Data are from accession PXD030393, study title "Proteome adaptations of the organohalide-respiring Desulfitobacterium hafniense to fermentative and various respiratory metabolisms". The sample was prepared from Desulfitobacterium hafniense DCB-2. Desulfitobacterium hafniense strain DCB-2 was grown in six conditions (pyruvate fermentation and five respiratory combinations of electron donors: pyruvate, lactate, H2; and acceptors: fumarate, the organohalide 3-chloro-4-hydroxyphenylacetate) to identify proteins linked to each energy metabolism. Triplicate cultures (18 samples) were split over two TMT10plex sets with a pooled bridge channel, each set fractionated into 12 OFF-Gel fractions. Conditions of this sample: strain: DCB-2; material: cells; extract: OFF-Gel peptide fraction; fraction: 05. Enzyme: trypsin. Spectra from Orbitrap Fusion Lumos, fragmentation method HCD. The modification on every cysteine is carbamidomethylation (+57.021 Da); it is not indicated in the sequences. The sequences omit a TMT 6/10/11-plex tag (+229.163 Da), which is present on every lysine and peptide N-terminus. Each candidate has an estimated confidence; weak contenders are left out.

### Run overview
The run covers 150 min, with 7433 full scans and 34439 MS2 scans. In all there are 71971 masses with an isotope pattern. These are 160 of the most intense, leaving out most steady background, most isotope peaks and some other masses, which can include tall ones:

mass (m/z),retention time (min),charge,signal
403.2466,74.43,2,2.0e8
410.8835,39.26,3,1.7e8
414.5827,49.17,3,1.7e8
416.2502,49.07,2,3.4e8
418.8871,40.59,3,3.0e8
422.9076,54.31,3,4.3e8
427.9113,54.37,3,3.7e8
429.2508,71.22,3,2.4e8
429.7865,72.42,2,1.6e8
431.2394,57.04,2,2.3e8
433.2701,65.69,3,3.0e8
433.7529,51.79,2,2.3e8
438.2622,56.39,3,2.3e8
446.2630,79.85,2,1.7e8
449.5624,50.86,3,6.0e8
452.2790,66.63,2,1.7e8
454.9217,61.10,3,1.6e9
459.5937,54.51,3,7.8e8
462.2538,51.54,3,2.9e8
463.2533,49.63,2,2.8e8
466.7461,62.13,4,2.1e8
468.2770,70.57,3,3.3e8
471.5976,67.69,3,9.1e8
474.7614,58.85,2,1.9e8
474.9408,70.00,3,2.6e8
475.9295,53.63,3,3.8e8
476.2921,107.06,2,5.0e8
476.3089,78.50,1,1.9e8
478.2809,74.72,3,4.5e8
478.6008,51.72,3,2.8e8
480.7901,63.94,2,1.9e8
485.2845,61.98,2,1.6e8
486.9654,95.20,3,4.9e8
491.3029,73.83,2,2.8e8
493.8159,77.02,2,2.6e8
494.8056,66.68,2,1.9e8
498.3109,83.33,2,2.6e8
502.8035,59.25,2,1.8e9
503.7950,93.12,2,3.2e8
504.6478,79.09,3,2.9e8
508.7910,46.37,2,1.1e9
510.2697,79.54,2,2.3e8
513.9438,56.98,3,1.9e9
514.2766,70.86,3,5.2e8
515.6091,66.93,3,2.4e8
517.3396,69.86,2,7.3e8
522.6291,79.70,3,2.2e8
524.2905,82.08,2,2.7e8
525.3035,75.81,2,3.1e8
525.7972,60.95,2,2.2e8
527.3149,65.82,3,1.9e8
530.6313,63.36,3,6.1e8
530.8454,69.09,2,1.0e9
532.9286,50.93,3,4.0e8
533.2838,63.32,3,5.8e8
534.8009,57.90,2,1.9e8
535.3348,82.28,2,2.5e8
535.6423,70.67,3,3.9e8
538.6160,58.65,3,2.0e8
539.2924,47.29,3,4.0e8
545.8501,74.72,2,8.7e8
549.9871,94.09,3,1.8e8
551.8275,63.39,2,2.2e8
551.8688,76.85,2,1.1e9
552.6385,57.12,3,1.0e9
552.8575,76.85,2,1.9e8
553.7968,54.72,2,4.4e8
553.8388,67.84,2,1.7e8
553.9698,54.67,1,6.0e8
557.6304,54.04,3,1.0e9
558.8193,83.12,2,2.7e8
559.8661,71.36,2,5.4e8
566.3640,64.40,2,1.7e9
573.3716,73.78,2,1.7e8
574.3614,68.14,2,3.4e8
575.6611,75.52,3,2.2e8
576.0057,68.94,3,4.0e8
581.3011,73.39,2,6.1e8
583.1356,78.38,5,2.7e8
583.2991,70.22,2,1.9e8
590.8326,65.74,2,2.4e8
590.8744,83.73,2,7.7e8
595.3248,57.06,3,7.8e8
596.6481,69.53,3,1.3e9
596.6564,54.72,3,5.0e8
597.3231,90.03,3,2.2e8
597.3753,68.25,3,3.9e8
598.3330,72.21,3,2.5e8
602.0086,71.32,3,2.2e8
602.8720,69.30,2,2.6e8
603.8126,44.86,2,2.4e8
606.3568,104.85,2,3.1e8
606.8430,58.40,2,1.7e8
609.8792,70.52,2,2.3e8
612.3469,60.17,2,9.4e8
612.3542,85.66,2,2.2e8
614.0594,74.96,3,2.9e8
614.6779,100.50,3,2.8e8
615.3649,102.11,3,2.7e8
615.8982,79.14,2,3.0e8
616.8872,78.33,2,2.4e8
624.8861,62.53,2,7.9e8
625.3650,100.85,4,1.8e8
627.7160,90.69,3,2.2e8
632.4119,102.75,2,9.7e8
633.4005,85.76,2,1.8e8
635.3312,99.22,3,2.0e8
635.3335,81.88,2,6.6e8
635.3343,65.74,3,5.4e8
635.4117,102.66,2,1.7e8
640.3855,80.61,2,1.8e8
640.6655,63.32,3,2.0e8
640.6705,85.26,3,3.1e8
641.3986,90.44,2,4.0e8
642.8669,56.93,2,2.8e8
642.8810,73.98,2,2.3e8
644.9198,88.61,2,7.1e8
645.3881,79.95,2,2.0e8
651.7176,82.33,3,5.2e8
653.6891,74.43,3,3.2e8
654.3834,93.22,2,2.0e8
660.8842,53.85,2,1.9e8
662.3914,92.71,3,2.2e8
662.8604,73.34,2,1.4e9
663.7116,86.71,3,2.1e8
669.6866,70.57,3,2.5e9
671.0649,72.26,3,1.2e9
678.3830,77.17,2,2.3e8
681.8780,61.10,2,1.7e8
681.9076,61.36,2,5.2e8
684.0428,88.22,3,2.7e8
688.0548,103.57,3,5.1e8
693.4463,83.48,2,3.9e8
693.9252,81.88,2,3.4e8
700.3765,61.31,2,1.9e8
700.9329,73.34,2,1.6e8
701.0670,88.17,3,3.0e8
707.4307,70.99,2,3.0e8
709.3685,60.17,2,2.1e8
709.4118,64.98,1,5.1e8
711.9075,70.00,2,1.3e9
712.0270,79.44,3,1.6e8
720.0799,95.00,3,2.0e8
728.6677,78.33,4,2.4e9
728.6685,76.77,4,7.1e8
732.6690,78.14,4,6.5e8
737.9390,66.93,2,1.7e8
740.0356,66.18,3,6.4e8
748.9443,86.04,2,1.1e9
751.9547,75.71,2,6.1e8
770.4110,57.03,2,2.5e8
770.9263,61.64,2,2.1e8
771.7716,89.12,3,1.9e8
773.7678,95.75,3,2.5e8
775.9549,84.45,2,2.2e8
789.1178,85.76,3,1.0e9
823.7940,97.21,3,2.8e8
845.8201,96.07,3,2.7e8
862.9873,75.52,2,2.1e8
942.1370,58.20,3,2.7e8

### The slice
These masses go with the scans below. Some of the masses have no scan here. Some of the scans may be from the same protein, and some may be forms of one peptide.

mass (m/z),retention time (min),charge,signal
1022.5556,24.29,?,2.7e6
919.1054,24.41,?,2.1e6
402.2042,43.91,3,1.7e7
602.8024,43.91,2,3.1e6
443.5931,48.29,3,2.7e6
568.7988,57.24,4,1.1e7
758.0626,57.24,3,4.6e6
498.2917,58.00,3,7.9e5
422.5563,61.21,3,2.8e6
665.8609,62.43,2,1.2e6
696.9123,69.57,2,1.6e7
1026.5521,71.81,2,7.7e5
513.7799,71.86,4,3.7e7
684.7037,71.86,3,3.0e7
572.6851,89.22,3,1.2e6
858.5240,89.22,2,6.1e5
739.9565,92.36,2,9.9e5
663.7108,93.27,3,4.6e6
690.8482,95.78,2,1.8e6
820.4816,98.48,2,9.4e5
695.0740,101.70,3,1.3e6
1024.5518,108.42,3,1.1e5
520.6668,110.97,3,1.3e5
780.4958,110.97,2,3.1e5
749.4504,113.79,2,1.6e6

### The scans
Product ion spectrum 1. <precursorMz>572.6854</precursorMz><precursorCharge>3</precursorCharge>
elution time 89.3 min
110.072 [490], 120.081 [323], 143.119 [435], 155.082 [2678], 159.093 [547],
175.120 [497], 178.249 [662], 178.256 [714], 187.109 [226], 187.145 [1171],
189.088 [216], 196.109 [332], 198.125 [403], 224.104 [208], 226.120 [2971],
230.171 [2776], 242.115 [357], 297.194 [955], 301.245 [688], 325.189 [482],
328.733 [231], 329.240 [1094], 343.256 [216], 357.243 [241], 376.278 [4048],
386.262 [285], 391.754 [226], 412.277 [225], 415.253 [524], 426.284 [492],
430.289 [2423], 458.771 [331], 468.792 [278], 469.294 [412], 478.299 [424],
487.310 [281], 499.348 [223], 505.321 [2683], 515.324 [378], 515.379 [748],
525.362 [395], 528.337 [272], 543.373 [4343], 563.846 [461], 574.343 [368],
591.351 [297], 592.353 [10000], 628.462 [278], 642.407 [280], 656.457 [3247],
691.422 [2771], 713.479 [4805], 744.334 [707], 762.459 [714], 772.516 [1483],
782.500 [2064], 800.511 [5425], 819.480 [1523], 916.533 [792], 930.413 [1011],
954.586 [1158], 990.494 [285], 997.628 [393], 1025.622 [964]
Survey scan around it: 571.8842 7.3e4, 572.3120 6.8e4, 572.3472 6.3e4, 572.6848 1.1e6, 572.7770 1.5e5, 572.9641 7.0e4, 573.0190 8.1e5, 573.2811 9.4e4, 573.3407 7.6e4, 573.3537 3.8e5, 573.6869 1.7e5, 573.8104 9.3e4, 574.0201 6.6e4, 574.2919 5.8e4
What each peak is:
376.278,y1+ +K
505.321,y2+ +E
592.353,y3+ +S
691.422,y4+ +V
762.459,y5+ +A
819.480,y6+ +G
916.533,y7+ +P
458.771,y7++
329.240,b1+ +V
430.289,b2+ +T
543.373,b3+ +I
656.457,b4+ +L
713.479,b5+ +G
800.511,b6+ +S
954.586,b8+ +PG
1025.622,b9+ +A
487.310,y2-H2O+
574.343,y3-H2O+
412.277,b2-H2O+
525.362,b3-H2O+
782.500,b6-H2O+
301.245,a1+
515.379,a3+
628.462,a4+
772.516,a6+
997.628,a9+
155.082,PG internal
187.109,VS internal
224.104,GSP-H2O internal
226.120,PGA internal
242.115,GSP internal
325.189,PGAV internal
230.171,tag ion
First choice: VTILGSPGAVSEK
P(correct): 0.99
Lower-ranked matches: none
From: Glycoside hydrolase family 18 (Dhaf_4489, B8FWJ2)

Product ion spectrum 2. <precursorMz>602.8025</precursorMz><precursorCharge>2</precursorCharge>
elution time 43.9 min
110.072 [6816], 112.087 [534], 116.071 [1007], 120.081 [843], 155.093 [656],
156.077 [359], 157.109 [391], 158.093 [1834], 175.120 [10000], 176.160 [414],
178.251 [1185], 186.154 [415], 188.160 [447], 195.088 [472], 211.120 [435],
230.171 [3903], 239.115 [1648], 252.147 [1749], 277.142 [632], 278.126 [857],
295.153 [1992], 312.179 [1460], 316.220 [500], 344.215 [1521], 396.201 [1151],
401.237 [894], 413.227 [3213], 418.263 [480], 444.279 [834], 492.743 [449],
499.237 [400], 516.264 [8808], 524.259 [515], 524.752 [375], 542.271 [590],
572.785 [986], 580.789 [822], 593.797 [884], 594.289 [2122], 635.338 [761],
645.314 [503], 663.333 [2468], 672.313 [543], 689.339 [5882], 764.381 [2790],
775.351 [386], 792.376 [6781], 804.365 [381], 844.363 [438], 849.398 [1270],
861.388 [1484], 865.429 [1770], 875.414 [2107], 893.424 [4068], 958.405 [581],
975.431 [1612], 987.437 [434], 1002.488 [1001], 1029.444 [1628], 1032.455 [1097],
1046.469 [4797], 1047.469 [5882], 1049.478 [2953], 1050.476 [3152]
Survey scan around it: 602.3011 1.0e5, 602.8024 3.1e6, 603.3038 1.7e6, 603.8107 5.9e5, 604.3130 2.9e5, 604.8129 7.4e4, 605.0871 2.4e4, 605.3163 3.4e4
What each peak is:
175.120,y1+ +R
312.179,y2+ +H
413.227,y3+ +T
542.271,y4+ +E
689.339,y5+ +F
804.365,y6+ +D
861.388,y7+ +G
344.215,b1+ +N
401.237,b2+ +G
516.264,b3+ +D
663.333,b4+ +F
792.376,b5+ +E
893.424,b6+ +T
157.109,y1-H2O+
158.093,y1-NH3+
295.153,y2-NH3+
396.201,y3-NH3+
524.259,y4-H2O+
672.313,y5-NH3+
844.363,y7-NH3+
499.237,b3-NH3+
775.351,b5-NH3+
875.414,b6-H2O+
316.220,a1+
635.338,a4+
764.381,a5+
865.429,a6+
593.797,precursor-H2O++
594.289,precursor-NH3++
211.120,TH-CO internal
239.115,TH internal
110.072,immonium H
112.087,immonium R-NH3
120.081,immonium F
230.171,tag ion
First choice: NGDFETHR
P(correct): 0.99
Lower-ranked matches: none
From: Carbonic anhydrase (Dhaf_2660, B8FW74)

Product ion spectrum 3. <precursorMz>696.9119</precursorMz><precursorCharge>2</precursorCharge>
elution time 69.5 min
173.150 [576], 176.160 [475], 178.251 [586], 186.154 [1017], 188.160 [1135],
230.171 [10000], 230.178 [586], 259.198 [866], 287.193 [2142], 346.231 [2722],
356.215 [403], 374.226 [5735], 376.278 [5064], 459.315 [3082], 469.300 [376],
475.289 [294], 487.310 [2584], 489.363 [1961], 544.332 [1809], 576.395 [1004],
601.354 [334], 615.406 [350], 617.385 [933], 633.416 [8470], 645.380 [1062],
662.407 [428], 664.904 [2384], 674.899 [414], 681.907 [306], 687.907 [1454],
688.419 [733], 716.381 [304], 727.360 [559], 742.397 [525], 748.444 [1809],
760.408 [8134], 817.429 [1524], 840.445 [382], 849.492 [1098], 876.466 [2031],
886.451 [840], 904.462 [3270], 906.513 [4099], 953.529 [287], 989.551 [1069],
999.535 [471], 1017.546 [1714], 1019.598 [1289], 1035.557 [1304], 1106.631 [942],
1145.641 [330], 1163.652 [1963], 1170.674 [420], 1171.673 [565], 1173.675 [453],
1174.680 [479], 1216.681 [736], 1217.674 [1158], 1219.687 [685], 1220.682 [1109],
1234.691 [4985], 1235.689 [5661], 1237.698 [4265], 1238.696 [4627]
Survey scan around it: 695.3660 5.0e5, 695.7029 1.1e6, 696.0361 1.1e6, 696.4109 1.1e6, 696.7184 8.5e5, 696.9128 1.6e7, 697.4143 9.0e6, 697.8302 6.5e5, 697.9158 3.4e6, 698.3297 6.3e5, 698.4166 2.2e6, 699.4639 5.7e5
What each peak is:
376.278,y1+ +K
489.363,y2+ +L
576.395,y3+ +S
633.416,y4+ +G
748.444,y5+ +D
849.492,y6+ +T
906.513,y7+ +G
1019.598,y8+ +I
1106.631,y9+ +S
287.193,b1+ +G
374.226,b2+ +S
487.310,b3+ +I
544.332,b4+ +G
645.380,b5+ +T
760.408,b6+ +D
817.429,b7+ +G
904.462,b8+ +S
1017.546,b9+ +L
615.406,y4-H2O+
356.215,b2-H2O+
469.300,b3-H2O+
742.397,b6-H2O+
886.451,b8-H2O+
999.535,b9-H2O+
259.198,a1+
346.231,a2+
459.315,a3+
617.385,a5+
876.466,a8+
989.551,a9+
687.907,precursor-H2O++
230.171,tag ion
First choice: GSIGTDGSLK
P(correct): 0.99
Lower-ranked matches: none
From: Glycoside hydrolase family 18 (Dhaf_4489, B8FWJ2)

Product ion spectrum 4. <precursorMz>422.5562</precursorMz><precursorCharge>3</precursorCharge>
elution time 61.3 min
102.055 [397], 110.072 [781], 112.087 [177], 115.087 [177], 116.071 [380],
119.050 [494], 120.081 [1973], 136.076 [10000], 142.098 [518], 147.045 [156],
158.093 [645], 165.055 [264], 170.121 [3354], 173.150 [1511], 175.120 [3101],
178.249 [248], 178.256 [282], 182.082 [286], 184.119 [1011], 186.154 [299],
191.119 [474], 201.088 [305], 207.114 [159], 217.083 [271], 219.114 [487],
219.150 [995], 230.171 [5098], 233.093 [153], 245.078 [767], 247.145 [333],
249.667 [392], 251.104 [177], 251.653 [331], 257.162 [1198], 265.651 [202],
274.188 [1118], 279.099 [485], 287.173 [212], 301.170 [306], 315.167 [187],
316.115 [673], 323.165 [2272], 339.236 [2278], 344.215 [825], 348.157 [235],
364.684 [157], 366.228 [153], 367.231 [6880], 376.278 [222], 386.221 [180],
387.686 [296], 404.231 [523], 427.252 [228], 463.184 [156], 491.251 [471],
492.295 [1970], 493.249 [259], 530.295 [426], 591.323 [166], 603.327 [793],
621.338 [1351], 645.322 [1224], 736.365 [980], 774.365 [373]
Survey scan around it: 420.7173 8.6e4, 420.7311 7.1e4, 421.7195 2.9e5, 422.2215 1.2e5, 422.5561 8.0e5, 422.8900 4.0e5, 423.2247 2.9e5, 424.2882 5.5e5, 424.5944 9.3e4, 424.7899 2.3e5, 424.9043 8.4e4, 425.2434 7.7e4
What each peak is:
175.120,y1+ +R
274.188,y2+ +V
492.295,y4+ +AF
621.338,y5+ +E
736.365,y6+ +D
367.231,b1+ +H
184.119,b1++
530.295,b2+ +Y
265.651,b2++
645.322,b3+ +D
323.165,b3++
774.365,b4+ +E
387.686,b4++
158.093,y1-NH3+
257.162,y2-NH3+
404.231,y3-NH3+
603.327,y5-H2O+
339.236,a1+
191.119,AF-CO internal
201.088,EA internal
217.083,DE-CO internal
219.114,AF internal
219.150,FV-CO internal
245.078,DE internal
247.145,FV internal
251.104,YD-CO internal
279.099,YD internal
316.115,DEA internal
348.157,EAF internal
463.184,DEAF internal
102.055,immonium E
110.072,immonium H
112.087,immonium R-NH3
120.081,immonium F
136.076,immonium Y
230.171,tag ion
First choice: HYDEAFVR
P(correct): 0.99
Lower-ranked matches: none
From: Molybdopterin oxidoreductase (Dhaf_3153, B8G1C3)

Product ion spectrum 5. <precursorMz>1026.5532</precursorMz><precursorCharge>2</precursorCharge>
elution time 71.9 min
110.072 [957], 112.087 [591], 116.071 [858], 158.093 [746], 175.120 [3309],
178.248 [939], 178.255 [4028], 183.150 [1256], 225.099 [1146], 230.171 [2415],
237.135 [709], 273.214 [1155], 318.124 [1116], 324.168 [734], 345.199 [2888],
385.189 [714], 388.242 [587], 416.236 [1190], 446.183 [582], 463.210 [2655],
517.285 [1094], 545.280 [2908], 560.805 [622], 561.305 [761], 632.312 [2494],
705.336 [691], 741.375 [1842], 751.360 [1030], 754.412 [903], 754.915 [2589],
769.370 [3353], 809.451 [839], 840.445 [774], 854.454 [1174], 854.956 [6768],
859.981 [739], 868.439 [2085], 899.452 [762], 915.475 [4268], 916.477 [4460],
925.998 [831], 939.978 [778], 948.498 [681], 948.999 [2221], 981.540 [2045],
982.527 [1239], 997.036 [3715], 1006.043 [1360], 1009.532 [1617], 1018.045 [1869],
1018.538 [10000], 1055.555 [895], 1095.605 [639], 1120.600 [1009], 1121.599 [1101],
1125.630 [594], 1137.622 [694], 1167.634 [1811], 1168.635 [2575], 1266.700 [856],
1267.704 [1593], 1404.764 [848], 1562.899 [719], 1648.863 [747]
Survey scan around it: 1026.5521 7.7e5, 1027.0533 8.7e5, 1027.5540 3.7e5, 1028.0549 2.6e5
What each peak is:
175.120,y1+ +R
463.210,y3+ +QC
705.336,y5+ +LE
915.475,y7+ +PI
754.412,y12++
854.454,y14++ +AE
345.199,b1+ +D
416.236,b2+ +A
545.280,b3+ +E
632.312,b4+ +S
769.370,b5+ +H
868.439,b6+ +V
1137.622,b8+ +LR
158.093,y1-NH3+
318.124,y2-NH3+
446.183,y3-NH3+
1167.634,y9-NH3+
1266.700,y10-NH3+
751.360,b5-H2O+
1120.600,b8-NH3+
560.805,b8-NH3++
388.242,a2+
517.285,a3+
741.375,a5+
840.445,a6+
1018.045,precursor-NH3++
324.168,SHV internal
110.072,immonium H
112.087,immonium R-NH3
230.171,tag ion
561.305,b8-NH3++ isotope
916.477,y7+ isotope
1121.599,b8-NH3+ isotope
1168.635,y9-NH3+ isotope
First choice: DAESHVLRPILEQCR
P(correct): 0.99
Lower-ranked matches: none
From: Ribosomal protein L7AE family protein (Dhaf_0416, B8G1W0)

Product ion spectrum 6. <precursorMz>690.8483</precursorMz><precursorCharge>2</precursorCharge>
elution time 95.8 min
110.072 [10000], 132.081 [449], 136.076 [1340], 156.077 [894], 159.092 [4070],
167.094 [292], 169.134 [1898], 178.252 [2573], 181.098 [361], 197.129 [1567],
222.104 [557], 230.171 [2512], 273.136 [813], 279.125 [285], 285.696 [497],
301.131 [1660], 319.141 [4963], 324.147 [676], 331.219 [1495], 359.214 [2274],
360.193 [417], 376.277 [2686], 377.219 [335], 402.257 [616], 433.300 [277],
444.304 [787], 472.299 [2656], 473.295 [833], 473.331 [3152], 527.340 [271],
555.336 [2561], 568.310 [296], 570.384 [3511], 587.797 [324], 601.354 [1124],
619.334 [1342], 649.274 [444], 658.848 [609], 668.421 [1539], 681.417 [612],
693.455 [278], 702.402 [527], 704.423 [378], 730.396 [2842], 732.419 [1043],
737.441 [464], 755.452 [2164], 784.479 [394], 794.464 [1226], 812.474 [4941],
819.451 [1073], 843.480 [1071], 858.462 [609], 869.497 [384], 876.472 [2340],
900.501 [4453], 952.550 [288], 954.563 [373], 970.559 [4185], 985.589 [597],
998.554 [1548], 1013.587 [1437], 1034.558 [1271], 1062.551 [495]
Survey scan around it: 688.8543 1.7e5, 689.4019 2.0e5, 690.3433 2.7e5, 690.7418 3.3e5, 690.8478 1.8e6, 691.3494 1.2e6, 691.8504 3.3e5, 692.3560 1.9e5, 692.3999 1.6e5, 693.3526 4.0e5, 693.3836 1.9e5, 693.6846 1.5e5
What each peak is:
319.141,y2+ +HY
649.274,y5+ +SGW
359.214,b1+ +E
472.299,b2+ +L
619.334,b3+ +M[+15.9949]
732.419,b4+ +L
819.451,b5+ +S
876.472,b6+ +G
1062.551,b7+ +W
301.131,y2-H2O+
555.336,b3-CH4SO+
668.421,b4-CH4SO+
755.452,b5-CH4SO+
812.474,b6-CH4SO+
858.462,b6-H2O+
998.554,b7-CH4SO+
331.219,a1+
444.304,a2+
704.423,a4+
1034.558,a7+
658.848,precursor-CH4SO++
110.072,immonium H
136.076,immonium Y
159.092,immonium W
230.171,tag ion
First choice: ELM[+15.9949]LSGWHY
P(correct): 0.99
Lower-ranked matches: none
From: Carbonic anhydrase (Dhaf_2660, B8FW74)

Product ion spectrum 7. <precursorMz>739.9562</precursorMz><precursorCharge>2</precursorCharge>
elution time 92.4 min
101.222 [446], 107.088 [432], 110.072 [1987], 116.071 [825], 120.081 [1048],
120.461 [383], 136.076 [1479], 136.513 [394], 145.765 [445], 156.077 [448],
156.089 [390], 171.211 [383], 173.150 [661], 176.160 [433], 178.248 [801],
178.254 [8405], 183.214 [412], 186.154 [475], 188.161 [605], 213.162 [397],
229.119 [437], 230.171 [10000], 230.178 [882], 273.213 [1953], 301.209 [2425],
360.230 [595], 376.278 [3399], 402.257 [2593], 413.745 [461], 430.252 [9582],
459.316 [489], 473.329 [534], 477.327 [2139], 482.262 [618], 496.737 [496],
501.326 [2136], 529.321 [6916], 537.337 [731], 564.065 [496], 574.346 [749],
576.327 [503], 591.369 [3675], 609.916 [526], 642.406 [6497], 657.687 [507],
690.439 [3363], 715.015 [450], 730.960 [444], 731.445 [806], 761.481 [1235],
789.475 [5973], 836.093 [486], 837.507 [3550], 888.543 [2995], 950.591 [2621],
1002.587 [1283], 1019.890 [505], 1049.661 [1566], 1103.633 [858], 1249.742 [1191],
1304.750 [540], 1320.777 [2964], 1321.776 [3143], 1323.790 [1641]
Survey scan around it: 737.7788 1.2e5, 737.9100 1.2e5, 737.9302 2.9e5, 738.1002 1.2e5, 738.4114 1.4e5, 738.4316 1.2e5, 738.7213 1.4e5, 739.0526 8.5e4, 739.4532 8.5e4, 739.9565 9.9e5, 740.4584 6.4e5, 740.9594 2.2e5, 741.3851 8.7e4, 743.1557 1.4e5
What each peak is:
376.278,y1+ +K
477.327,y2+ +T
591.369,y3+ +N
690.439,y4+ +V
837.507,y5+ +F
950.591,y6+ +L
1049.661,y7+ +V
301.209,b1+ +A
430.252,b2+ +E
529.321,b3+ +V
642.406,b4+ +L
789.475,b5+ +F
888.543,b6+ +V
1002.587,b7+ +N
1103.633,b8+ +T
459.316,y2-H2O+
574.346,y3-NH3+
273.213,a1+
402.257,a2+
501.326,a3+
761.481,a5+
731.445,precursor-NH3++
213.162,VL internal
229.119,EV internal
360.230,VLF internal
120.081,immonium F
230.171,tag ion
First choice: AEVLFVNTK
P(correct): 0.99
Lower-ranked matches: none
From: YdjI (Dhaf_3078, B8G040)

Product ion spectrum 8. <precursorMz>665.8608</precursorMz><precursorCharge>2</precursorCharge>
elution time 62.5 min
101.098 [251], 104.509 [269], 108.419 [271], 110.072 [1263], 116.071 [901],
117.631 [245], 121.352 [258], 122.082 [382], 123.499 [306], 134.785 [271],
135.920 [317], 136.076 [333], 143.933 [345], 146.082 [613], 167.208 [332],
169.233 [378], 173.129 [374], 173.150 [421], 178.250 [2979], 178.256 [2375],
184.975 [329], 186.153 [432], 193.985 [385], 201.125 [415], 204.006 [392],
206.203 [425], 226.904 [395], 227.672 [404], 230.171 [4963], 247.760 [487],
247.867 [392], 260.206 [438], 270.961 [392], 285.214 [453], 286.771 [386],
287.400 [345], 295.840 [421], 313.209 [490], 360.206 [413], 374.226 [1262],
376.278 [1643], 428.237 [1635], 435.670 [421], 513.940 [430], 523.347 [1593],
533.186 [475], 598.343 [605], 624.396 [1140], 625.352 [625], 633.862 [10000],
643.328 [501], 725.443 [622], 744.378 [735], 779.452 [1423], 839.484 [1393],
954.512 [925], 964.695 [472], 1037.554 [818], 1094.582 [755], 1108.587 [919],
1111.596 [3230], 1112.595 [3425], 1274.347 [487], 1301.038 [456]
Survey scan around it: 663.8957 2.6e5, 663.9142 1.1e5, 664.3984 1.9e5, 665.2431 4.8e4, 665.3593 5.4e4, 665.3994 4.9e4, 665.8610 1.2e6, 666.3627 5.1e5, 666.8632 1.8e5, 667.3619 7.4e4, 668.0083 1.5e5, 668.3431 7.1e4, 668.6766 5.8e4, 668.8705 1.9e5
What each peak is:
376.278,y1+ +K
523.347,y2+ +F
624.396,y3+ +T
725.443,y4+ +T
839.484,y5+ +N
954.512,y6+ +D
428.237,b2-CH4SO+
643.328,b4-CH4SO+
744.378,b5-CH4SO+
633.862,precursor-CH4SO++
230.171,tag ion
First choice: M[+15.9949]DNTTFK
P(correct): 0.90
Lower-ranked matches: none
From: Thioredoxin (Dhaf_0807, B8FWY4)

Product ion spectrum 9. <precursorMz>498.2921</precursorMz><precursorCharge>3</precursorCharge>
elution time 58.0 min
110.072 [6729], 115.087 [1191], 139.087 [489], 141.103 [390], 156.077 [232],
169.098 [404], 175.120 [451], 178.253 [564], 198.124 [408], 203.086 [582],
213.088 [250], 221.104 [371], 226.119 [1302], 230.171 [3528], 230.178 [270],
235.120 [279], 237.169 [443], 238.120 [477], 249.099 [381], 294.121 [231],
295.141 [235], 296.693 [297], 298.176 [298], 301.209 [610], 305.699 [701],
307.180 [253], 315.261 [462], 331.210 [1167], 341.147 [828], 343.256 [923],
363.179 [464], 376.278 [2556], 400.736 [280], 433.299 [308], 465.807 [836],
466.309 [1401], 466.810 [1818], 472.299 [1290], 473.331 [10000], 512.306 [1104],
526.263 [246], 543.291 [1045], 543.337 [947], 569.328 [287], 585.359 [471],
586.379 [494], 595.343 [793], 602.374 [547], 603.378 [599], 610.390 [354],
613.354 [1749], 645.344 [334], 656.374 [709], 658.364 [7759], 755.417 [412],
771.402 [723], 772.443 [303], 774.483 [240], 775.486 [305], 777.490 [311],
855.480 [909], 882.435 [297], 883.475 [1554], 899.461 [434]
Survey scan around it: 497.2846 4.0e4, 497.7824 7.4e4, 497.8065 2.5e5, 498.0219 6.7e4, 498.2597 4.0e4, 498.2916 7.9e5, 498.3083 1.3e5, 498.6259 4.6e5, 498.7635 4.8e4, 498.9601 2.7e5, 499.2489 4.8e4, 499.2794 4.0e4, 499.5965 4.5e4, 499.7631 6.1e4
What each peak is:
376.278,y1+ +K
473.331,y2+ +P
237.169,y2++
610.390,y3+ +H
305.699,y3++
343.256,b1+ +I
472.299,b2+ +E
543.337,b3+ +A
658.364,b4+ +D
755.417,b5+ +P
883.475,b6+ +Q
315.261,a1+
855.480,a6+
198.124,PQ-CO internal
213.088,DP internal
226.119,PQ internal
235.120,HP internal
341.147,DPQ internal
363.179,PQH internal
110.072,immonium H
230.171,tag ion
First choice: IEADPQHPK
P(correct): 0.99
Lower-ranked matches: none
From: Stage 0 sporulation protein A homolog (Dhaf_1866, B8FQL7)

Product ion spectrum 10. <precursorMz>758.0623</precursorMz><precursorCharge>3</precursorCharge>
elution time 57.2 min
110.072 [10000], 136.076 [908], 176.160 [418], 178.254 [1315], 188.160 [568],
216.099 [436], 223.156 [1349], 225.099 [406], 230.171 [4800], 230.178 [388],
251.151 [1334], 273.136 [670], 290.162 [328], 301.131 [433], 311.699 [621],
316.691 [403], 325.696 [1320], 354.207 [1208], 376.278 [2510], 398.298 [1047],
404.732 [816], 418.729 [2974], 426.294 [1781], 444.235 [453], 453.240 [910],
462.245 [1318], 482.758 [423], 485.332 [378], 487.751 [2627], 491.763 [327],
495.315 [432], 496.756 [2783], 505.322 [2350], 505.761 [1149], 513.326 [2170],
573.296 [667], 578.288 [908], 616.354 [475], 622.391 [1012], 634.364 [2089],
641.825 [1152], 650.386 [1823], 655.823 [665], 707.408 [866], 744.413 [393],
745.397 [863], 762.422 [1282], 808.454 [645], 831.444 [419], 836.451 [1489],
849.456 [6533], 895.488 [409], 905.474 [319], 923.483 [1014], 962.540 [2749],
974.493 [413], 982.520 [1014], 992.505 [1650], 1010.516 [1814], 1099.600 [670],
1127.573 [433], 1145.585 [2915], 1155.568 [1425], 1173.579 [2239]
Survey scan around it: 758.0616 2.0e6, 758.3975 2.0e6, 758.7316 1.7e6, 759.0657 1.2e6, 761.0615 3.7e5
What each peak is:
376.278,y1+ +K
505.322,y2+ +E
634.364,y3+ +E
762.422,y4+ +Q
849.456,y5+ +S
962.540,y6+ +L
1099.600,y7+ +H
426.294,b2+ +PV
513.326,b3+ +S
650.386,b4+ +H
325.696,b4++
707.408,b5+ +G
354.207,b5++
836.451,b6+ +E
418.729,b6++
923.483,b7+ +S
462.245,b7++
1010.516,b8+ +S
505.761,b8++
1173.579,b9+ +Y
655.823,b10++ +H
616.354,y3-H2O+
744.413,y4-H2O+
745.397,y4-NH3+
831.444,y5-H2O+
495.315,b3-H2O+
316.691,b4-H2O++
905.474,b7-H2O+
453.240,b7-H2O++
992.505,b8-H2O+
496.756,b8-H2O++
1155.568,b9-H2O+
578.288,b9-H2O++
398.298,a2+
485.332,a3+
622.391,a4+
808.454,a6+
895.488,a7+
982.520,a8+
1145.585,a9+
216.099,SQ internal
223.156,HL-CO internal
225.099,SH internal
251.151,HL internal
273.136,YH-CO internal
301.131,YH internal
110.072,immonium H
136.076,immonium Y
230.171,tag ion
First choice: PVSHGESSYHLSQEEK
P(correct): 0.99
Lower-ranked matches: none
From: DUF4446 domain-containing protein (Dhaf_4951, B8G0K7)

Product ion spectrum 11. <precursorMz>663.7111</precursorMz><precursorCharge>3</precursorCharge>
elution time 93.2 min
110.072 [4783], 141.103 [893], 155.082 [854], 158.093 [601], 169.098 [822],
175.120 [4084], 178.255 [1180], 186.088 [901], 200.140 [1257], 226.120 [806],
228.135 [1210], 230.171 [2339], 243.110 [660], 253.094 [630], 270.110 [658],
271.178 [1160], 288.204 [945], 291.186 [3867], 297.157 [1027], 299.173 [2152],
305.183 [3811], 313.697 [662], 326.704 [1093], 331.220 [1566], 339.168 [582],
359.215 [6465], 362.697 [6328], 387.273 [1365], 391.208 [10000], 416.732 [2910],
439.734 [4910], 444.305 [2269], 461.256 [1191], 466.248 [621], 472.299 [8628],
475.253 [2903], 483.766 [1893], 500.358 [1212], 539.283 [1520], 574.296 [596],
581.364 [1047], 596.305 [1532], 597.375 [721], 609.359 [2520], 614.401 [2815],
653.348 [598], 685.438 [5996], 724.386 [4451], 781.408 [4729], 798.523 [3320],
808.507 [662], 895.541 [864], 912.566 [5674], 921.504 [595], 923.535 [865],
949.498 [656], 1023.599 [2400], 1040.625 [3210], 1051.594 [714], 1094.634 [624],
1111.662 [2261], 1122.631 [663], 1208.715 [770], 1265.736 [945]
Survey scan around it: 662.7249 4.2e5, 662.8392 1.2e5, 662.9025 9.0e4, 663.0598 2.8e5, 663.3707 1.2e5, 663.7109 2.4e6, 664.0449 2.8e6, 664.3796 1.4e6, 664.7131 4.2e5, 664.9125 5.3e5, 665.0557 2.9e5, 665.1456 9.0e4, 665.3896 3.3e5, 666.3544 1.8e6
What each peak is:
175.120,y1+ +R
288.204,y2+ +L
387.273,y3+ +V
500.358,y4+ +I
614.401,y5+ +N
685.438,y6+ +A
798.523,y7+ +L
912.566,y8+ +N
1040.625,y9+ +Q
1111.662,y10+ +A
1208.715,y11+ +P
1265.736,y12+ +G
359.215,b1+ +E
472.299,b2+ +I
609.359,b3+ +H
305.183,b3++
724.386,b4+ +D
362.697,b4++
781.408,b5+ +G
391.208,b5++
439.734,b6++ +P
949.498,b7+ +A
475.253,b7++
539.283,b8++ +Q
596.305,b9++ +N
158.093,y1-NH3+
271.178,y2-NH3+
597.375,y5-NH3+
895.541,y8-NH3+
1023.599,y9-NH3+
1094.634,y10-NH3+
466.248,b7-H2O++
331.220,a1+
444.305,a2+
581.364,a3+
921.504,a7+
141.103,PA-CO internal
155.082,GP internal
169.098,PA internal
186.088,AN internal
200.140,NL-CO internal
226.120,GPA internal
228.135,NL internal
243.110,QN internal
253.094,HD internal
270.110,DGP internal
297.157,PAQ internal
299.173,NLA internal
110.072,immonium H
230.171,tag ion
First choice: EIHDGPAQNLANIVLR
P(correct): 0.99
Lower-ranked matches: none
From: histidine kinase (Dhaf_2790, B8FX95)

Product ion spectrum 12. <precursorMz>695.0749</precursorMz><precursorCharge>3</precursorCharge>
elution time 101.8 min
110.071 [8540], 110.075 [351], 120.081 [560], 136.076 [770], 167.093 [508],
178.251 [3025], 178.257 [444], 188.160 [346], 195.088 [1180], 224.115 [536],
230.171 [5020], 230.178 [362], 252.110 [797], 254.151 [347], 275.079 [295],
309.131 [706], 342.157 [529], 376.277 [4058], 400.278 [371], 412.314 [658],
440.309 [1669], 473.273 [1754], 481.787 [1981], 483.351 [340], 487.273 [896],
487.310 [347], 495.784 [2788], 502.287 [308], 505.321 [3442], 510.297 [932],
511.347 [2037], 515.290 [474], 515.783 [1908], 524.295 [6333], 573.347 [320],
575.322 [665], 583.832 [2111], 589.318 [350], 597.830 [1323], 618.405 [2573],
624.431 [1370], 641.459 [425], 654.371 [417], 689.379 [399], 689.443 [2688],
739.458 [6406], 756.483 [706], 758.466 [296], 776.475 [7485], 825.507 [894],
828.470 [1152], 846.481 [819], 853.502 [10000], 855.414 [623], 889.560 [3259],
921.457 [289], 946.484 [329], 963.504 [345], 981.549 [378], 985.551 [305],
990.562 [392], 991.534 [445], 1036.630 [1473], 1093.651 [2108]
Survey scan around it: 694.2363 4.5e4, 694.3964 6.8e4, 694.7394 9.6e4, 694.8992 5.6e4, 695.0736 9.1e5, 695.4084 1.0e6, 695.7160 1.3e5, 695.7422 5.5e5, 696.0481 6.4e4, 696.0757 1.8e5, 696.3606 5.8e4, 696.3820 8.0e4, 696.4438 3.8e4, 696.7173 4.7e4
What each peak is:
376.277,y1+ +K
505.321,y2+ +E
618.405,y3+ +L
689.443,y4+ +A
776.475,y5+ +S
889.560,y6+ +I
1036.630,y7+ +F
1093.651,y8+ +G
440.309,b2+ +PI
511.347,b3+ +A
624.431,b4+ +L
739.458,b5+ +D
853.502,b6+ +N
990.562,b7+ +H
495.784,b7++
524.295,b8++ +G
597.830,b9++ +F
654.371,b10++ +I
487.310,y2-H2O+
758.466,y5-H2O+
487.273,b7-NH3++
515.290,b8-H2O++
515.783,b8-NH3++
589.318,b9-NH3++
689.379,b11-NH3++
412.314,a2+
483.351,a3+
825.507,a6+
167.093,HG-CO internal
195.088,HG internal
224.115,NH-CO internal
252.110,NH internal
309.131,NHG internal
342.157,HGF internal
110.071,immonium H
120.081,immonium F
230.171,tag ion
First choice: PIALDNHGFISALEK
P(correct): 0.99
Lower-ranked matches: none
From: histidine kinase (Dhaf_2790, B8FX95)

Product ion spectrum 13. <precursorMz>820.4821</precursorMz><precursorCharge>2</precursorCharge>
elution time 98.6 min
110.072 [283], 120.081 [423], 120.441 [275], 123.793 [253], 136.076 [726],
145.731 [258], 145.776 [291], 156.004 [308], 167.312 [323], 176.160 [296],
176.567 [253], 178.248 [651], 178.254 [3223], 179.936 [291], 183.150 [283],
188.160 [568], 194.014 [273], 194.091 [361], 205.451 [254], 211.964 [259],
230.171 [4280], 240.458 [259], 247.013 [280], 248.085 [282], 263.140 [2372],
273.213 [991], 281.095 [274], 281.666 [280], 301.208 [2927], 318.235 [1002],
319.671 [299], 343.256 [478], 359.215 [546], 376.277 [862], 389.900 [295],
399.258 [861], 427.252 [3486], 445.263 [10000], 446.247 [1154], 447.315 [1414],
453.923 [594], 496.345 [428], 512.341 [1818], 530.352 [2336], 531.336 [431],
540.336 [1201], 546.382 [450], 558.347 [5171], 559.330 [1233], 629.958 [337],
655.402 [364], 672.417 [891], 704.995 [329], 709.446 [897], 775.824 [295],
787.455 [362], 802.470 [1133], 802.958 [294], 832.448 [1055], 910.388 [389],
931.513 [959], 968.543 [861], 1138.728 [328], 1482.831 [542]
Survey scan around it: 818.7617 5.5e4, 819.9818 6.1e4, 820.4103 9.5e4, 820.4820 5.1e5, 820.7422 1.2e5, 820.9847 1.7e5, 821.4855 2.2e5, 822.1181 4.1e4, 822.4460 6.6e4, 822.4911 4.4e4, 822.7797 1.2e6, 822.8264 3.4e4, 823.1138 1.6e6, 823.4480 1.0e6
What each peak is:
376.277,y1+ +K
447.315,y2+ +A
546.382,y3+ +V
709.446,y4+ +Y
968.543,y6+ +CV
359.215,b1+ +E
446.247,b2+ +S
559.330,b3+ +L
672.417,b4+ +I
832.448,b5+ +C
931.513,b6+ +V
531.336,a3+
136.076,immonium Y
230.171,tag ion
First choice: ESLICVYVAK
P(correct): 0.99
Lower-ranked matches: none
From: Ribosomal protein L7AE family protein (Dhaf_0416, B8G1W0)

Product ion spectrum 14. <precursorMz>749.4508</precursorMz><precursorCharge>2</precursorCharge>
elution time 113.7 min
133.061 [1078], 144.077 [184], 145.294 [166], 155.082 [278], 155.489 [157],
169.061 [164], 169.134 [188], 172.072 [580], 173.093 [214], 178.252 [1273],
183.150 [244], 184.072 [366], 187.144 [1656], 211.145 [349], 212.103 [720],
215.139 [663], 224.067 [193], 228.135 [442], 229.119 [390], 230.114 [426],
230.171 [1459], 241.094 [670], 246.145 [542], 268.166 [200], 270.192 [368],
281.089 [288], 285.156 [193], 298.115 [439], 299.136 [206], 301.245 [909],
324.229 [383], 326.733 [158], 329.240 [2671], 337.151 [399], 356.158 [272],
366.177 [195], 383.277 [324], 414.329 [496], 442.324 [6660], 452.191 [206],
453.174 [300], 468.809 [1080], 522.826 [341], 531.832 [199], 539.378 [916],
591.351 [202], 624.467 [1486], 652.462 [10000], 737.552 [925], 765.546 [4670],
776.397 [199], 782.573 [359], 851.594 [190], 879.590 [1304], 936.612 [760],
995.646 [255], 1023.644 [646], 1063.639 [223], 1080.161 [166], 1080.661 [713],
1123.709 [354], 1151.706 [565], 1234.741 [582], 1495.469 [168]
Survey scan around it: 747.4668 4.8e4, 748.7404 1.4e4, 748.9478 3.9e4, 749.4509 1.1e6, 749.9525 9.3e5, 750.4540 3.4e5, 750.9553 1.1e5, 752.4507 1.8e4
What each peak is:
133.061,y1+ +N
246.145,y2+ +L
329.240,b1+ +V
442.324,b2+ +L
539.378,b3+ +P
652.462,b4+ +L
765.546,b5+ +I
879.590,b6+ +N
936.612,b7+ +G
1023.644,b8+ +S
1080.661,b9+ +G
1151.706,b10+ +A
228.135,y2-H2O+
229.119,y2-NH3+
1063.639,b9-NH3+
1234.741,b11-H2O+
301.245,a1+
414.329,a2+
624.467,a4+
737.552,a5+
851.594,a6+
995.646,a8+
1123.709,a10+
144.077,NG-CO internal
155.082,AT-H2O internal
172.072,NG internal
173.093,AT internal
183.150,LP-CO internal
187.144,TL-CO internal
211.145,LP internal
212.103,GAT-H2O internal
215.139,TL internal
230.114,GAT internal
285.156,ING internal
324.229,LPL internal
230.171,tag ion
First choice: VLPLINGSGATLN
P(correct): 0.99
Lower-ranked matches: none
From: Glycoside hydrolase family 18 (Dhaf_4489, B8FWJ2)

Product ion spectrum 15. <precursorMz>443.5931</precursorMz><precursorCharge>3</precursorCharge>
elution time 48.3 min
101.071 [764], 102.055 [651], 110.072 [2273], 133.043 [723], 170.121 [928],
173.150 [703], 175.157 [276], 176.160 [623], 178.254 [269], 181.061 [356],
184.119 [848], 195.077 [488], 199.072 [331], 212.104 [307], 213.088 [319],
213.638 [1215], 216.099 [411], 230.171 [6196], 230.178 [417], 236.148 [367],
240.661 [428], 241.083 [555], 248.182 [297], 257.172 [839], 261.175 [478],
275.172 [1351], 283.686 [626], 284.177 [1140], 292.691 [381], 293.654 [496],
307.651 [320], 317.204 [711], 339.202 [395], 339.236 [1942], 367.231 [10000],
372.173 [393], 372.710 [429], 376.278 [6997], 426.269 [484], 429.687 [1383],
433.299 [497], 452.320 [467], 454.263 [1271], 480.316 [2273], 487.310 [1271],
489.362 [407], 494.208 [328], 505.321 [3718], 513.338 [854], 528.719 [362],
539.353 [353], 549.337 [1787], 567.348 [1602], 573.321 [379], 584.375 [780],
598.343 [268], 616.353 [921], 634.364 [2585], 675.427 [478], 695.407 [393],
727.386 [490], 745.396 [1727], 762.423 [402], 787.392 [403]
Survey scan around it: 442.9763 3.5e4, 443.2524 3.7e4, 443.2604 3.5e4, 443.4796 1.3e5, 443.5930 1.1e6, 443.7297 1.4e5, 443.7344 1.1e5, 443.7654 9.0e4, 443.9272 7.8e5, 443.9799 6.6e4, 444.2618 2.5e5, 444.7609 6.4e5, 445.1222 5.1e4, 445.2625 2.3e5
Compared with scan 10, the neutral mass is about 943.41 Da lighter. Shared peaks include that scan's y1+, y2+, y3+ and y4+. Moved by the same mass, divided by the ion's charge: that scan's b10++ to 184.119 (b1++ here).
What each peak is:
376.278,y1+ +K
505.321,y2+ +E
634.364,y3+ +E
762.423,y4+ +Q
367.231,b1+ +H
184.119,b1++
480.316,b2+ +L
240.661,b2++
567.348,b3+ +S
284.177,b3++
695.407,b4+ +Q
487.310,y2-H2O+
616.353,y3-H2O+
745.396,y4-NH3+
372.710,y4-H2O++
549.337,b3-H2O+
275.172,b3-H2O++
339.202,b4-H2O++
339.236,a1+
452.320,a2+
539.353,a3+
216.099,SQ internal
101.071,immonium Q
102.055,immonium E
110.072,immonium H
230.171,tag ion
First choice: HLSQEEK
P(correct): 0.99
Lower-ranked matches: none
From: DUF4446 domain-containing protein (Dhaf_4951, B8G0K7)

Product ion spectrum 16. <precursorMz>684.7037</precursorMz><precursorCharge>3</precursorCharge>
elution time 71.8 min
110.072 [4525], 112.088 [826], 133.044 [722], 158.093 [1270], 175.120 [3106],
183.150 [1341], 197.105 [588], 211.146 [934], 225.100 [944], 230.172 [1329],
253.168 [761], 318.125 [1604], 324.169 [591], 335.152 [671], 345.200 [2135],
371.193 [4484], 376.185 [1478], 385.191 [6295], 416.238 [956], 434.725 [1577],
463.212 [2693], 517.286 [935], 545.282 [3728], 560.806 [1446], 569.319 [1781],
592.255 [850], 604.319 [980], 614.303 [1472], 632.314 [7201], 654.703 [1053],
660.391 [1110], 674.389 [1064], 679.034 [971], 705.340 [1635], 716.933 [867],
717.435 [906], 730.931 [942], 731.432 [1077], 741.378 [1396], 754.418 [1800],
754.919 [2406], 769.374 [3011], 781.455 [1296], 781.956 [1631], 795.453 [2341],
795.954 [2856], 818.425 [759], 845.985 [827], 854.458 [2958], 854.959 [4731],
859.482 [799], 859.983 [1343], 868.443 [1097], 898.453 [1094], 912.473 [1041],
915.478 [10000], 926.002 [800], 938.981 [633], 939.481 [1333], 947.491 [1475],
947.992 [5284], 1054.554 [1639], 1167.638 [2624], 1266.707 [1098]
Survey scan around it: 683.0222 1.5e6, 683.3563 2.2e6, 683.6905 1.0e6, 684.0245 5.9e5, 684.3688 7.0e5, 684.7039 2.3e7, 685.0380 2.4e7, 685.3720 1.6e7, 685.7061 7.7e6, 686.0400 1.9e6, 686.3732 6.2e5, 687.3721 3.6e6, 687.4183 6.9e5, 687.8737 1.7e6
The same neutral mass as scan 5, in a different charge state and at about the same time. The peaks in common include that scan's b5+, b6+, y1+, y3+, y5+, y7+, y12++ and y14++.
What each peak is:
175.120,y1+ +R
335.152,y2+ +C
463.212,y3+ +Q
592.255,y4+ +E
705.340,y5+ +L
818.425,y6+ +I
915.478,y7+ +P
754.418,y12++
854.458,y14++ +AE
345.200,b1+ +D
416.238,b2+ +A
545.282,b3+ +E
632.314,b4+ +S
769.374,b5+ +H
385.191,b5++
868.443,b6+ +V
434.725,b6++
569.319,b8++ +LR
674.389,b10++ +PI
730.931,b11++ +L
795.453,b12++ +E
859.482,b13++ +Q
158.093,y1-NH3+
318.125,y2-NH3+
898.453,y7-NH3+
1054.554,y8-NH3+
1167.638,y9-NH3+
1266.707,y10-NH3+
614.303,b4-H2O+
376.185,b5-H2O++
560.806,b8-NH3++
517.286,a3+
604.319,a4+
741.378,a5+
679.034,precursor-NH3+++
183.150,PI-CO internal
197.105,SH-CO internal
211.146,PI internal
225.100,SH internal
324.169,SHV internal
371.193,LEQ internal
110.072,immonium H
112.088,immonium R-NH3
133.044,immonium C(cam)
230.172,tag ion
731.432,b11++ isotope
754.919,y12++ isotope
795.954,b12++ isotope
854.959,y14++ isotope
859.983,b13++ isotope
First choice: DAESHVLRPILEQCR
P(correct): 0.99
Lower-ranked matches: none
From: Ribosomal protein L7AE family protein (Dhaf_0416, B8G1W0)

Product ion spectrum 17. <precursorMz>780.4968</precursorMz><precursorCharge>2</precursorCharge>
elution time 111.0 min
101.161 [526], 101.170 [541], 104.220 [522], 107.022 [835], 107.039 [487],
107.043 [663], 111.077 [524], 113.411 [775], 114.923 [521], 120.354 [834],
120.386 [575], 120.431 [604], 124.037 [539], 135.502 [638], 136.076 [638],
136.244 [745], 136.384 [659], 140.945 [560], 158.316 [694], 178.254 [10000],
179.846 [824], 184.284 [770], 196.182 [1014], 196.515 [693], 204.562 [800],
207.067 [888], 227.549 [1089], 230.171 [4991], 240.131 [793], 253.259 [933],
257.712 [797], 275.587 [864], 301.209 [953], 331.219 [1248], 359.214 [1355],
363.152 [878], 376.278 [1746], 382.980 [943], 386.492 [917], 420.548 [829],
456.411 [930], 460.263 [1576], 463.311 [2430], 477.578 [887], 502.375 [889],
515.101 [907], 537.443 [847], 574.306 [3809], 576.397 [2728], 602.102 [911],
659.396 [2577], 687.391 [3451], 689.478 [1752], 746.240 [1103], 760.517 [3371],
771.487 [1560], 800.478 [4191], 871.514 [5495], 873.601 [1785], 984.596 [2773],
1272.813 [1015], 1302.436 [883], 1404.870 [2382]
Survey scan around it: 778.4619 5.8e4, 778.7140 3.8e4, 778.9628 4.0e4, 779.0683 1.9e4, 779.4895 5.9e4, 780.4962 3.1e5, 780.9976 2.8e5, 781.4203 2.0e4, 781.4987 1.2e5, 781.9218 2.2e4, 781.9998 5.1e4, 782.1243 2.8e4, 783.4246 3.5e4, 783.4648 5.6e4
What each peak is:
376.278,y1+ +K
463.311,y2+ +S
576.397,y3+ +I
689.478,y4+ +I
760.517,y5+ +A
873.601,y6+ +L
359.214,b1+ +E
460.263,b2+ +T
574.306,b3+ +N
687.391,b4+ +I
800.478,b5+ +L
871.514,b6+ +A
984.596,b7+ +I
331.219,a1+
659.396,a4+
771.487,precursor-H2O++
230.171,tag ion
First choice: ETNILAIISK
P(correct): 0.99
Lower-ranked matches: none
From: Thioredoxin (Dhaf_0807, B8FWY4)

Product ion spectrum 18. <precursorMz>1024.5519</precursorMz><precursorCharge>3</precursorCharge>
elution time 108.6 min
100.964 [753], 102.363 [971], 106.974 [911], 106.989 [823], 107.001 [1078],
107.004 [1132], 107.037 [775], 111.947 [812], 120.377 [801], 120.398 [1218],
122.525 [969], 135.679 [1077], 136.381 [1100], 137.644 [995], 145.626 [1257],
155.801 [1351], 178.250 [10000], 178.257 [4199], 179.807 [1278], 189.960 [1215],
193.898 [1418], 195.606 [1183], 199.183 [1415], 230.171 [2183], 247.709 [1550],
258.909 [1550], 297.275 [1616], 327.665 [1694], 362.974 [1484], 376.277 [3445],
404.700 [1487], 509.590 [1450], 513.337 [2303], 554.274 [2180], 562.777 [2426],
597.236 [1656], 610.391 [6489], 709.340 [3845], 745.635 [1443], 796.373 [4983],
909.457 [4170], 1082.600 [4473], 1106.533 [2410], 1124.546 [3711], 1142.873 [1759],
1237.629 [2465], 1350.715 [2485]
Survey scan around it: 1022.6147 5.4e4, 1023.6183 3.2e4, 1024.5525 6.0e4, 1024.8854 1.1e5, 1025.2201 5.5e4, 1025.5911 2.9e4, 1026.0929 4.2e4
What each peak is:
376.277,y1+ +K
513.337,y2+ +H
610.391,y3+ +P
1082.600,y8+
709.340,b4+
796.373,b5+ +S
909.457,b6+ +I
1124.546,b8+ +NT
1237.629,b9+ +L
1350.715,b10+ +L
1106.533,b8-H2O+
230.171,tag ion
First choice: YNSDSINTLLPSVLDQPGGNFPHK
P(correct): 0.90
Lower-ranked matches: none
From: Molybdopterin oxidoreductase (Dhaf_3153, B8G1C3)

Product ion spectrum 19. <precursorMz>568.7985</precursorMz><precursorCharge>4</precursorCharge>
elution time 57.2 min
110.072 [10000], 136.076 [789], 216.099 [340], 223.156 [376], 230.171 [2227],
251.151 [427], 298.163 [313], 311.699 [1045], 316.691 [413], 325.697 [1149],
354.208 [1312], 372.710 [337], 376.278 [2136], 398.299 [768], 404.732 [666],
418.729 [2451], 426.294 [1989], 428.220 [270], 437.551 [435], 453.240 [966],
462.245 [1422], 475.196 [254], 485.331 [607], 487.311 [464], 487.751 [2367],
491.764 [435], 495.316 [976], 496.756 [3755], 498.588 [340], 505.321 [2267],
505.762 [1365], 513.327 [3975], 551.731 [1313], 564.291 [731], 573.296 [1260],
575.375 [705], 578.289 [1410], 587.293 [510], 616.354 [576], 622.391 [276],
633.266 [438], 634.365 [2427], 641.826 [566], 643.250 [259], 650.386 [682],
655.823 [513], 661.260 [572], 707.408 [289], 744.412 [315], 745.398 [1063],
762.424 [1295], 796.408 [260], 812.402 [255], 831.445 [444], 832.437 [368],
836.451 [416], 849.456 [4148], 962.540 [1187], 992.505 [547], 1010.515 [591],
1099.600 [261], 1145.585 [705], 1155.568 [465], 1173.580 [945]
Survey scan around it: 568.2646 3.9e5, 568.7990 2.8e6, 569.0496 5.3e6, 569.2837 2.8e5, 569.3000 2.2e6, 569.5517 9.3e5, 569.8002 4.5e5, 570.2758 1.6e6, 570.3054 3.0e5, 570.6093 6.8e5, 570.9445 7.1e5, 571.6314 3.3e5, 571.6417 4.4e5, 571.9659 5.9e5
Same neutral mass as scan 10, at another charge and at about the same time. Shared peaks include scan 10's b10++, y1+, y2+, y3+, y4+, y5+, y6+ and y7+.
What each peak is:
376.278,y1+ +K
505.321,y2+ +E
634.365,y3+ +E
762.424,y4+ +Q
849.456,y5+ +S
962.540,y6+ +L
1099.600,y7+ +H
426.294,b2+ +PV
513.327,b3+ +S
650.386,b4+ +H
325.697,b4++
707.408,b5+ +G
354.208,b5++
836.451,b6+ +E
418.729,b6++
462.245,b7++ +S
1010.515,b8+ +S
505.762,b8++
1173.580,b9+ +Y
587.293,b9++
655.823,b10++ +H
437.551,b10+++
487.311,y2-H2O+
616.354,y3-H2O+
744.412,y4-H2O+
745.398,y4-NH3+
372.710,y4-H2O++
831.445,y5-H2O+
832.437,y5-NH3+
495.316,b3-H2O+
316.691,b4-H2O++
453.240,b7-H2O++
992.505,b8-H2O+
496.756,b8-H2O++
1155.568,b9-H2O+
578.289,b9-H2O++
398.299,a2+
485.331,a3+
622.391,a4+
1145.585,a9+
564.291,precursor-H2O++++
216.099,SQ internal
223.156,HL-CO internal
251.151,HL internal
475.196,SSYH internal
110.072,immonium H
136.076,immonium Y
230.171,tag ion
First choice: PVSHGESSYHLSQEEK
P(correct): 0.99
Lower-ranked matches: none
From: DUF4446 domain-containing protein (Dhaf_4951, B8G0K7)

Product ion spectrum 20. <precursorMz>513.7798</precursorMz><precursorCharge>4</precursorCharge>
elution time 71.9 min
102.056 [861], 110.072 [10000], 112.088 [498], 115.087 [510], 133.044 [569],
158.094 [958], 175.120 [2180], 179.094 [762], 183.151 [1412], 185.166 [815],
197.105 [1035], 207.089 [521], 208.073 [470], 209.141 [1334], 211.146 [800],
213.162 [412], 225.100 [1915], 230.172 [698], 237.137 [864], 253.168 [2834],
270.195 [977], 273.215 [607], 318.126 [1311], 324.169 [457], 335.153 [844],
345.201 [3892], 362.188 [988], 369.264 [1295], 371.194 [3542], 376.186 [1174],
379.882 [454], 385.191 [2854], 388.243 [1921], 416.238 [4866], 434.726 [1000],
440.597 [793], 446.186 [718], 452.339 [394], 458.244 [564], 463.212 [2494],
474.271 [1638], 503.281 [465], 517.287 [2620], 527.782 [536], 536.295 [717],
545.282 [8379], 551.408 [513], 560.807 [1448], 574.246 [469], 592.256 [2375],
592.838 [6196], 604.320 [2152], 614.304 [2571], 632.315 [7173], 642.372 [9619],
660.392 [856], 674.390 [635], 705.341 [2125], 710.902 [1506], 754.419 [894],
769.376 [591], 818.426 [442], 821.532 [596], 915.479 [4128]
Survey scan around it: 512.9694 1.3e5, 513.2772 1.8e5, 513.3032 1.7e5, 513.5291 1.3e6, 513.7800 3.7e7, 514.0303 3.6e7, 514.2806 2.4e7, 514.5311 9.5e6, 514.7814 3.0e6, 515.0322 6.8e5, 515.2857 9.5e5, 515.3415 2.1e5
Same neutral mass as scan 16, at another charge and at about the same time. The peaks in common include scan 16's y1+, y2+, y3+, y4+, y5+, y6+, y7+ and y12++.
What each peak is:
175.120,y1+ +R
335.153,y2+ +C
463.212,y3+ +Q
592.256,y4+ +E
705.341,y5+ +L
818.426,y6+ +I
915.479,y7+ +P
458.244,y7++
536.295,y8++ +R
592.838,y9++ +L
642.372,y10++ +V
710.902,y11++ +H
474.271,y11+++
754.419,y12++ +S
503.281,y12+++
345.201,b1+ +D
416.238,b2+ +A
545.282,b3+ +E
632.315,b4+ +S
769.376,b5+ +H
385.191,b5++
434.726,b6++ +V
379.882,b8+++ +LR
674.390,b10++ +PI
158.094,y1-NH3+
318.126,y2-NH3+
446.186,y3-NH3+
574.246,y4-H2O+
527.782,y8-NH3++
614.304,b4-H2O+
376.186,b5-H2O++
560.807,b8-NH3++
388.243,a2+
517.287,a3+
604.320,a4+
183.151,PI-CO internal
185.166,VL-CO internal
197.105,SH-CO internal
207.089,SH-H2O internal
209.141,HV-CO internal
211.146,PI internal
213.162,VL internal
225.100,SH internal
237.137,HV internal
270.195,LR internal
324.169,SHV internal
369.264,VLR internal
371.194,LEQ internal
102.056,immonium E
110.072,immonium H
112.088,immonium R-NH3
133.044,immonium C(cam)
230.172,tag ion
First choice: DAESHVLRPILEQCR
P(correct): 0.99
Lower-ranked matches: none
From: Ribosomal protein L7AE family protein (Dhaf_0416, B8G1W0)

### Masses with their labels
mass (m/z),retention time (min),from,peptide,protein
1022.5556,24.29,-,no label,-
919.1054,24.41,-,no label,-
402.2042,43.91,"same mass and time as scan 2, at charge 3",NGDFETHR,Carbonic anhydrase (B8FW74)
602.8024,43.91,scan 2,NGDFETHR,Carbonic anhydrase (B8FW74)
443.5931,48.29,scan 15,HLSQEEK,DUF4446 domain-containing protein (B8G0K7)
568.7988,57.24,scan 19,PVSHGESSYHLSQEEK,DUF4446 domain-containing protein (B8G0K7)
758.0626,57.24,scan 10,PVSHGESSYHLSQEEK,DUF4446 domain-containing protein (B8G0K7)
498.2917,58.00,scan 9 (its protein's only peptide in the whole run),IEADPQHPK,Stage 0 sporulation protein A homolog (B8FQL7) (rests on one peptide)
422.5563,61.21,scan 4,HYDEAFVR,Molybdopterin oxidoreductase (B8G1C3)
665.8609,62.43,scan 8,M[+15.9949]DNTTFK,Thioredoxin (B8FWY4)
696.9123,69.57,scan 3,GSIGTDGSLK,Glycoside hydrolase family 18 (B8FWJ2)
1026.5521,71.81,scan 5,DAESHVLRPILEQCR,Ribosomal protein L7AE family protein (B8G1W0)
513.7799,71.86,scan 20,DAESHVLRPILEQCR,Ribosomal protein L7AE family protein (B8G1W0)
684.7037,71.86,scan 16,DAESHVLRPILEQCR,Ribosomal protein L7AE family protein (B8G1W0)
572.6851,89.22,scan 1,VTILGSPGAVSEK,Glycoside hydrolase family 18 (B8FWJ2)
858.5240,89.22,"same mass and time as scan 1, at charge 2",VTILGSPGAVSEK,Glycoside hydrolase family 18 (B8FWJ2)
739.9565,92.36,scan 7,AEVLFVNTK,YdjI (B8G040)
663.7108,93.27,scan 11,EIHDGPAQNLANIVLR,histidine kinase (B8FX95)
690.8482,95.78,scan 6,ELM[+15.9949]LSGWHY,Carbonic anhydrase (B8FW74)
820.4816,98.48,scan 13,ESLICVYVAK,Ribosomal protein L7AE family protein (B8G1W0)
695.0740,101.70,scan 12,PIALDNHGFISALEK,histidine kinase (B8FX95)
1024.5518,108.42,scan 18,YNSDSINTLLPSVLDQPGGNFPHK,Molybdopterin oxidoreductase (B8G1C3)
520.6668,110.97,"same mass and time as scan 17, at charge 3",ETNILAIISK,Thioredoxin (B8FWY4)
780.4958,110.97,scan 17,ETNILAIISK,Thioredoxin (B8FWY4)
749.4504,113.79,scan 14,VLPLINGSGATLN,Glycoside hydrolase family 18 (B8FWJ2)

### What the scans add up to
- Scans 1, 3 and 14: 3 peptides of Glycoside hydrolase family 18 (Dhaf_4489, B8FWJ2). These scans cover residues 118-130, 382-391 and 415-427 of its 688 residues.
- Scans 2 and 6: 2 peptides of Carbonic anhydrase (Dhaf_2660, B8FW74). These scans cover residues 15-22 and 180-188 of its 213 residues.
- Scans 4 and 18: 2 peptides of Molybdopterin oxidoreductase (Dhaf_3153, B8G1C3). These scans cover residues 251-258 and 652-675 of its 689 residues.
- Scans 5, 13, 16 and 20: 2 peptides of Ribosomal protein L7AE family protein (Dhaf_0416, B8G1W0). These scans cover residues 26-50 of its 83 residues.
- Scans 8 and 17: 2 peptides of Thioredoxin (Dhaf_0807, B8FWY4). These scans cover residues 241-250 and 434-440 of its 473 residues.
- Scans 10, 15 and 19: 2 peptides of DUF4446 domain-containing protein (Dhaf_4951, B8G0K7). These scans cover residues 139-154 of its 166 residues.
- Scans 11 and 12: 2 peptides of histidine kinase (Dhaf_2790, B8FX95). These scans cover residues 195-210 and 252-266 of its 393 residues.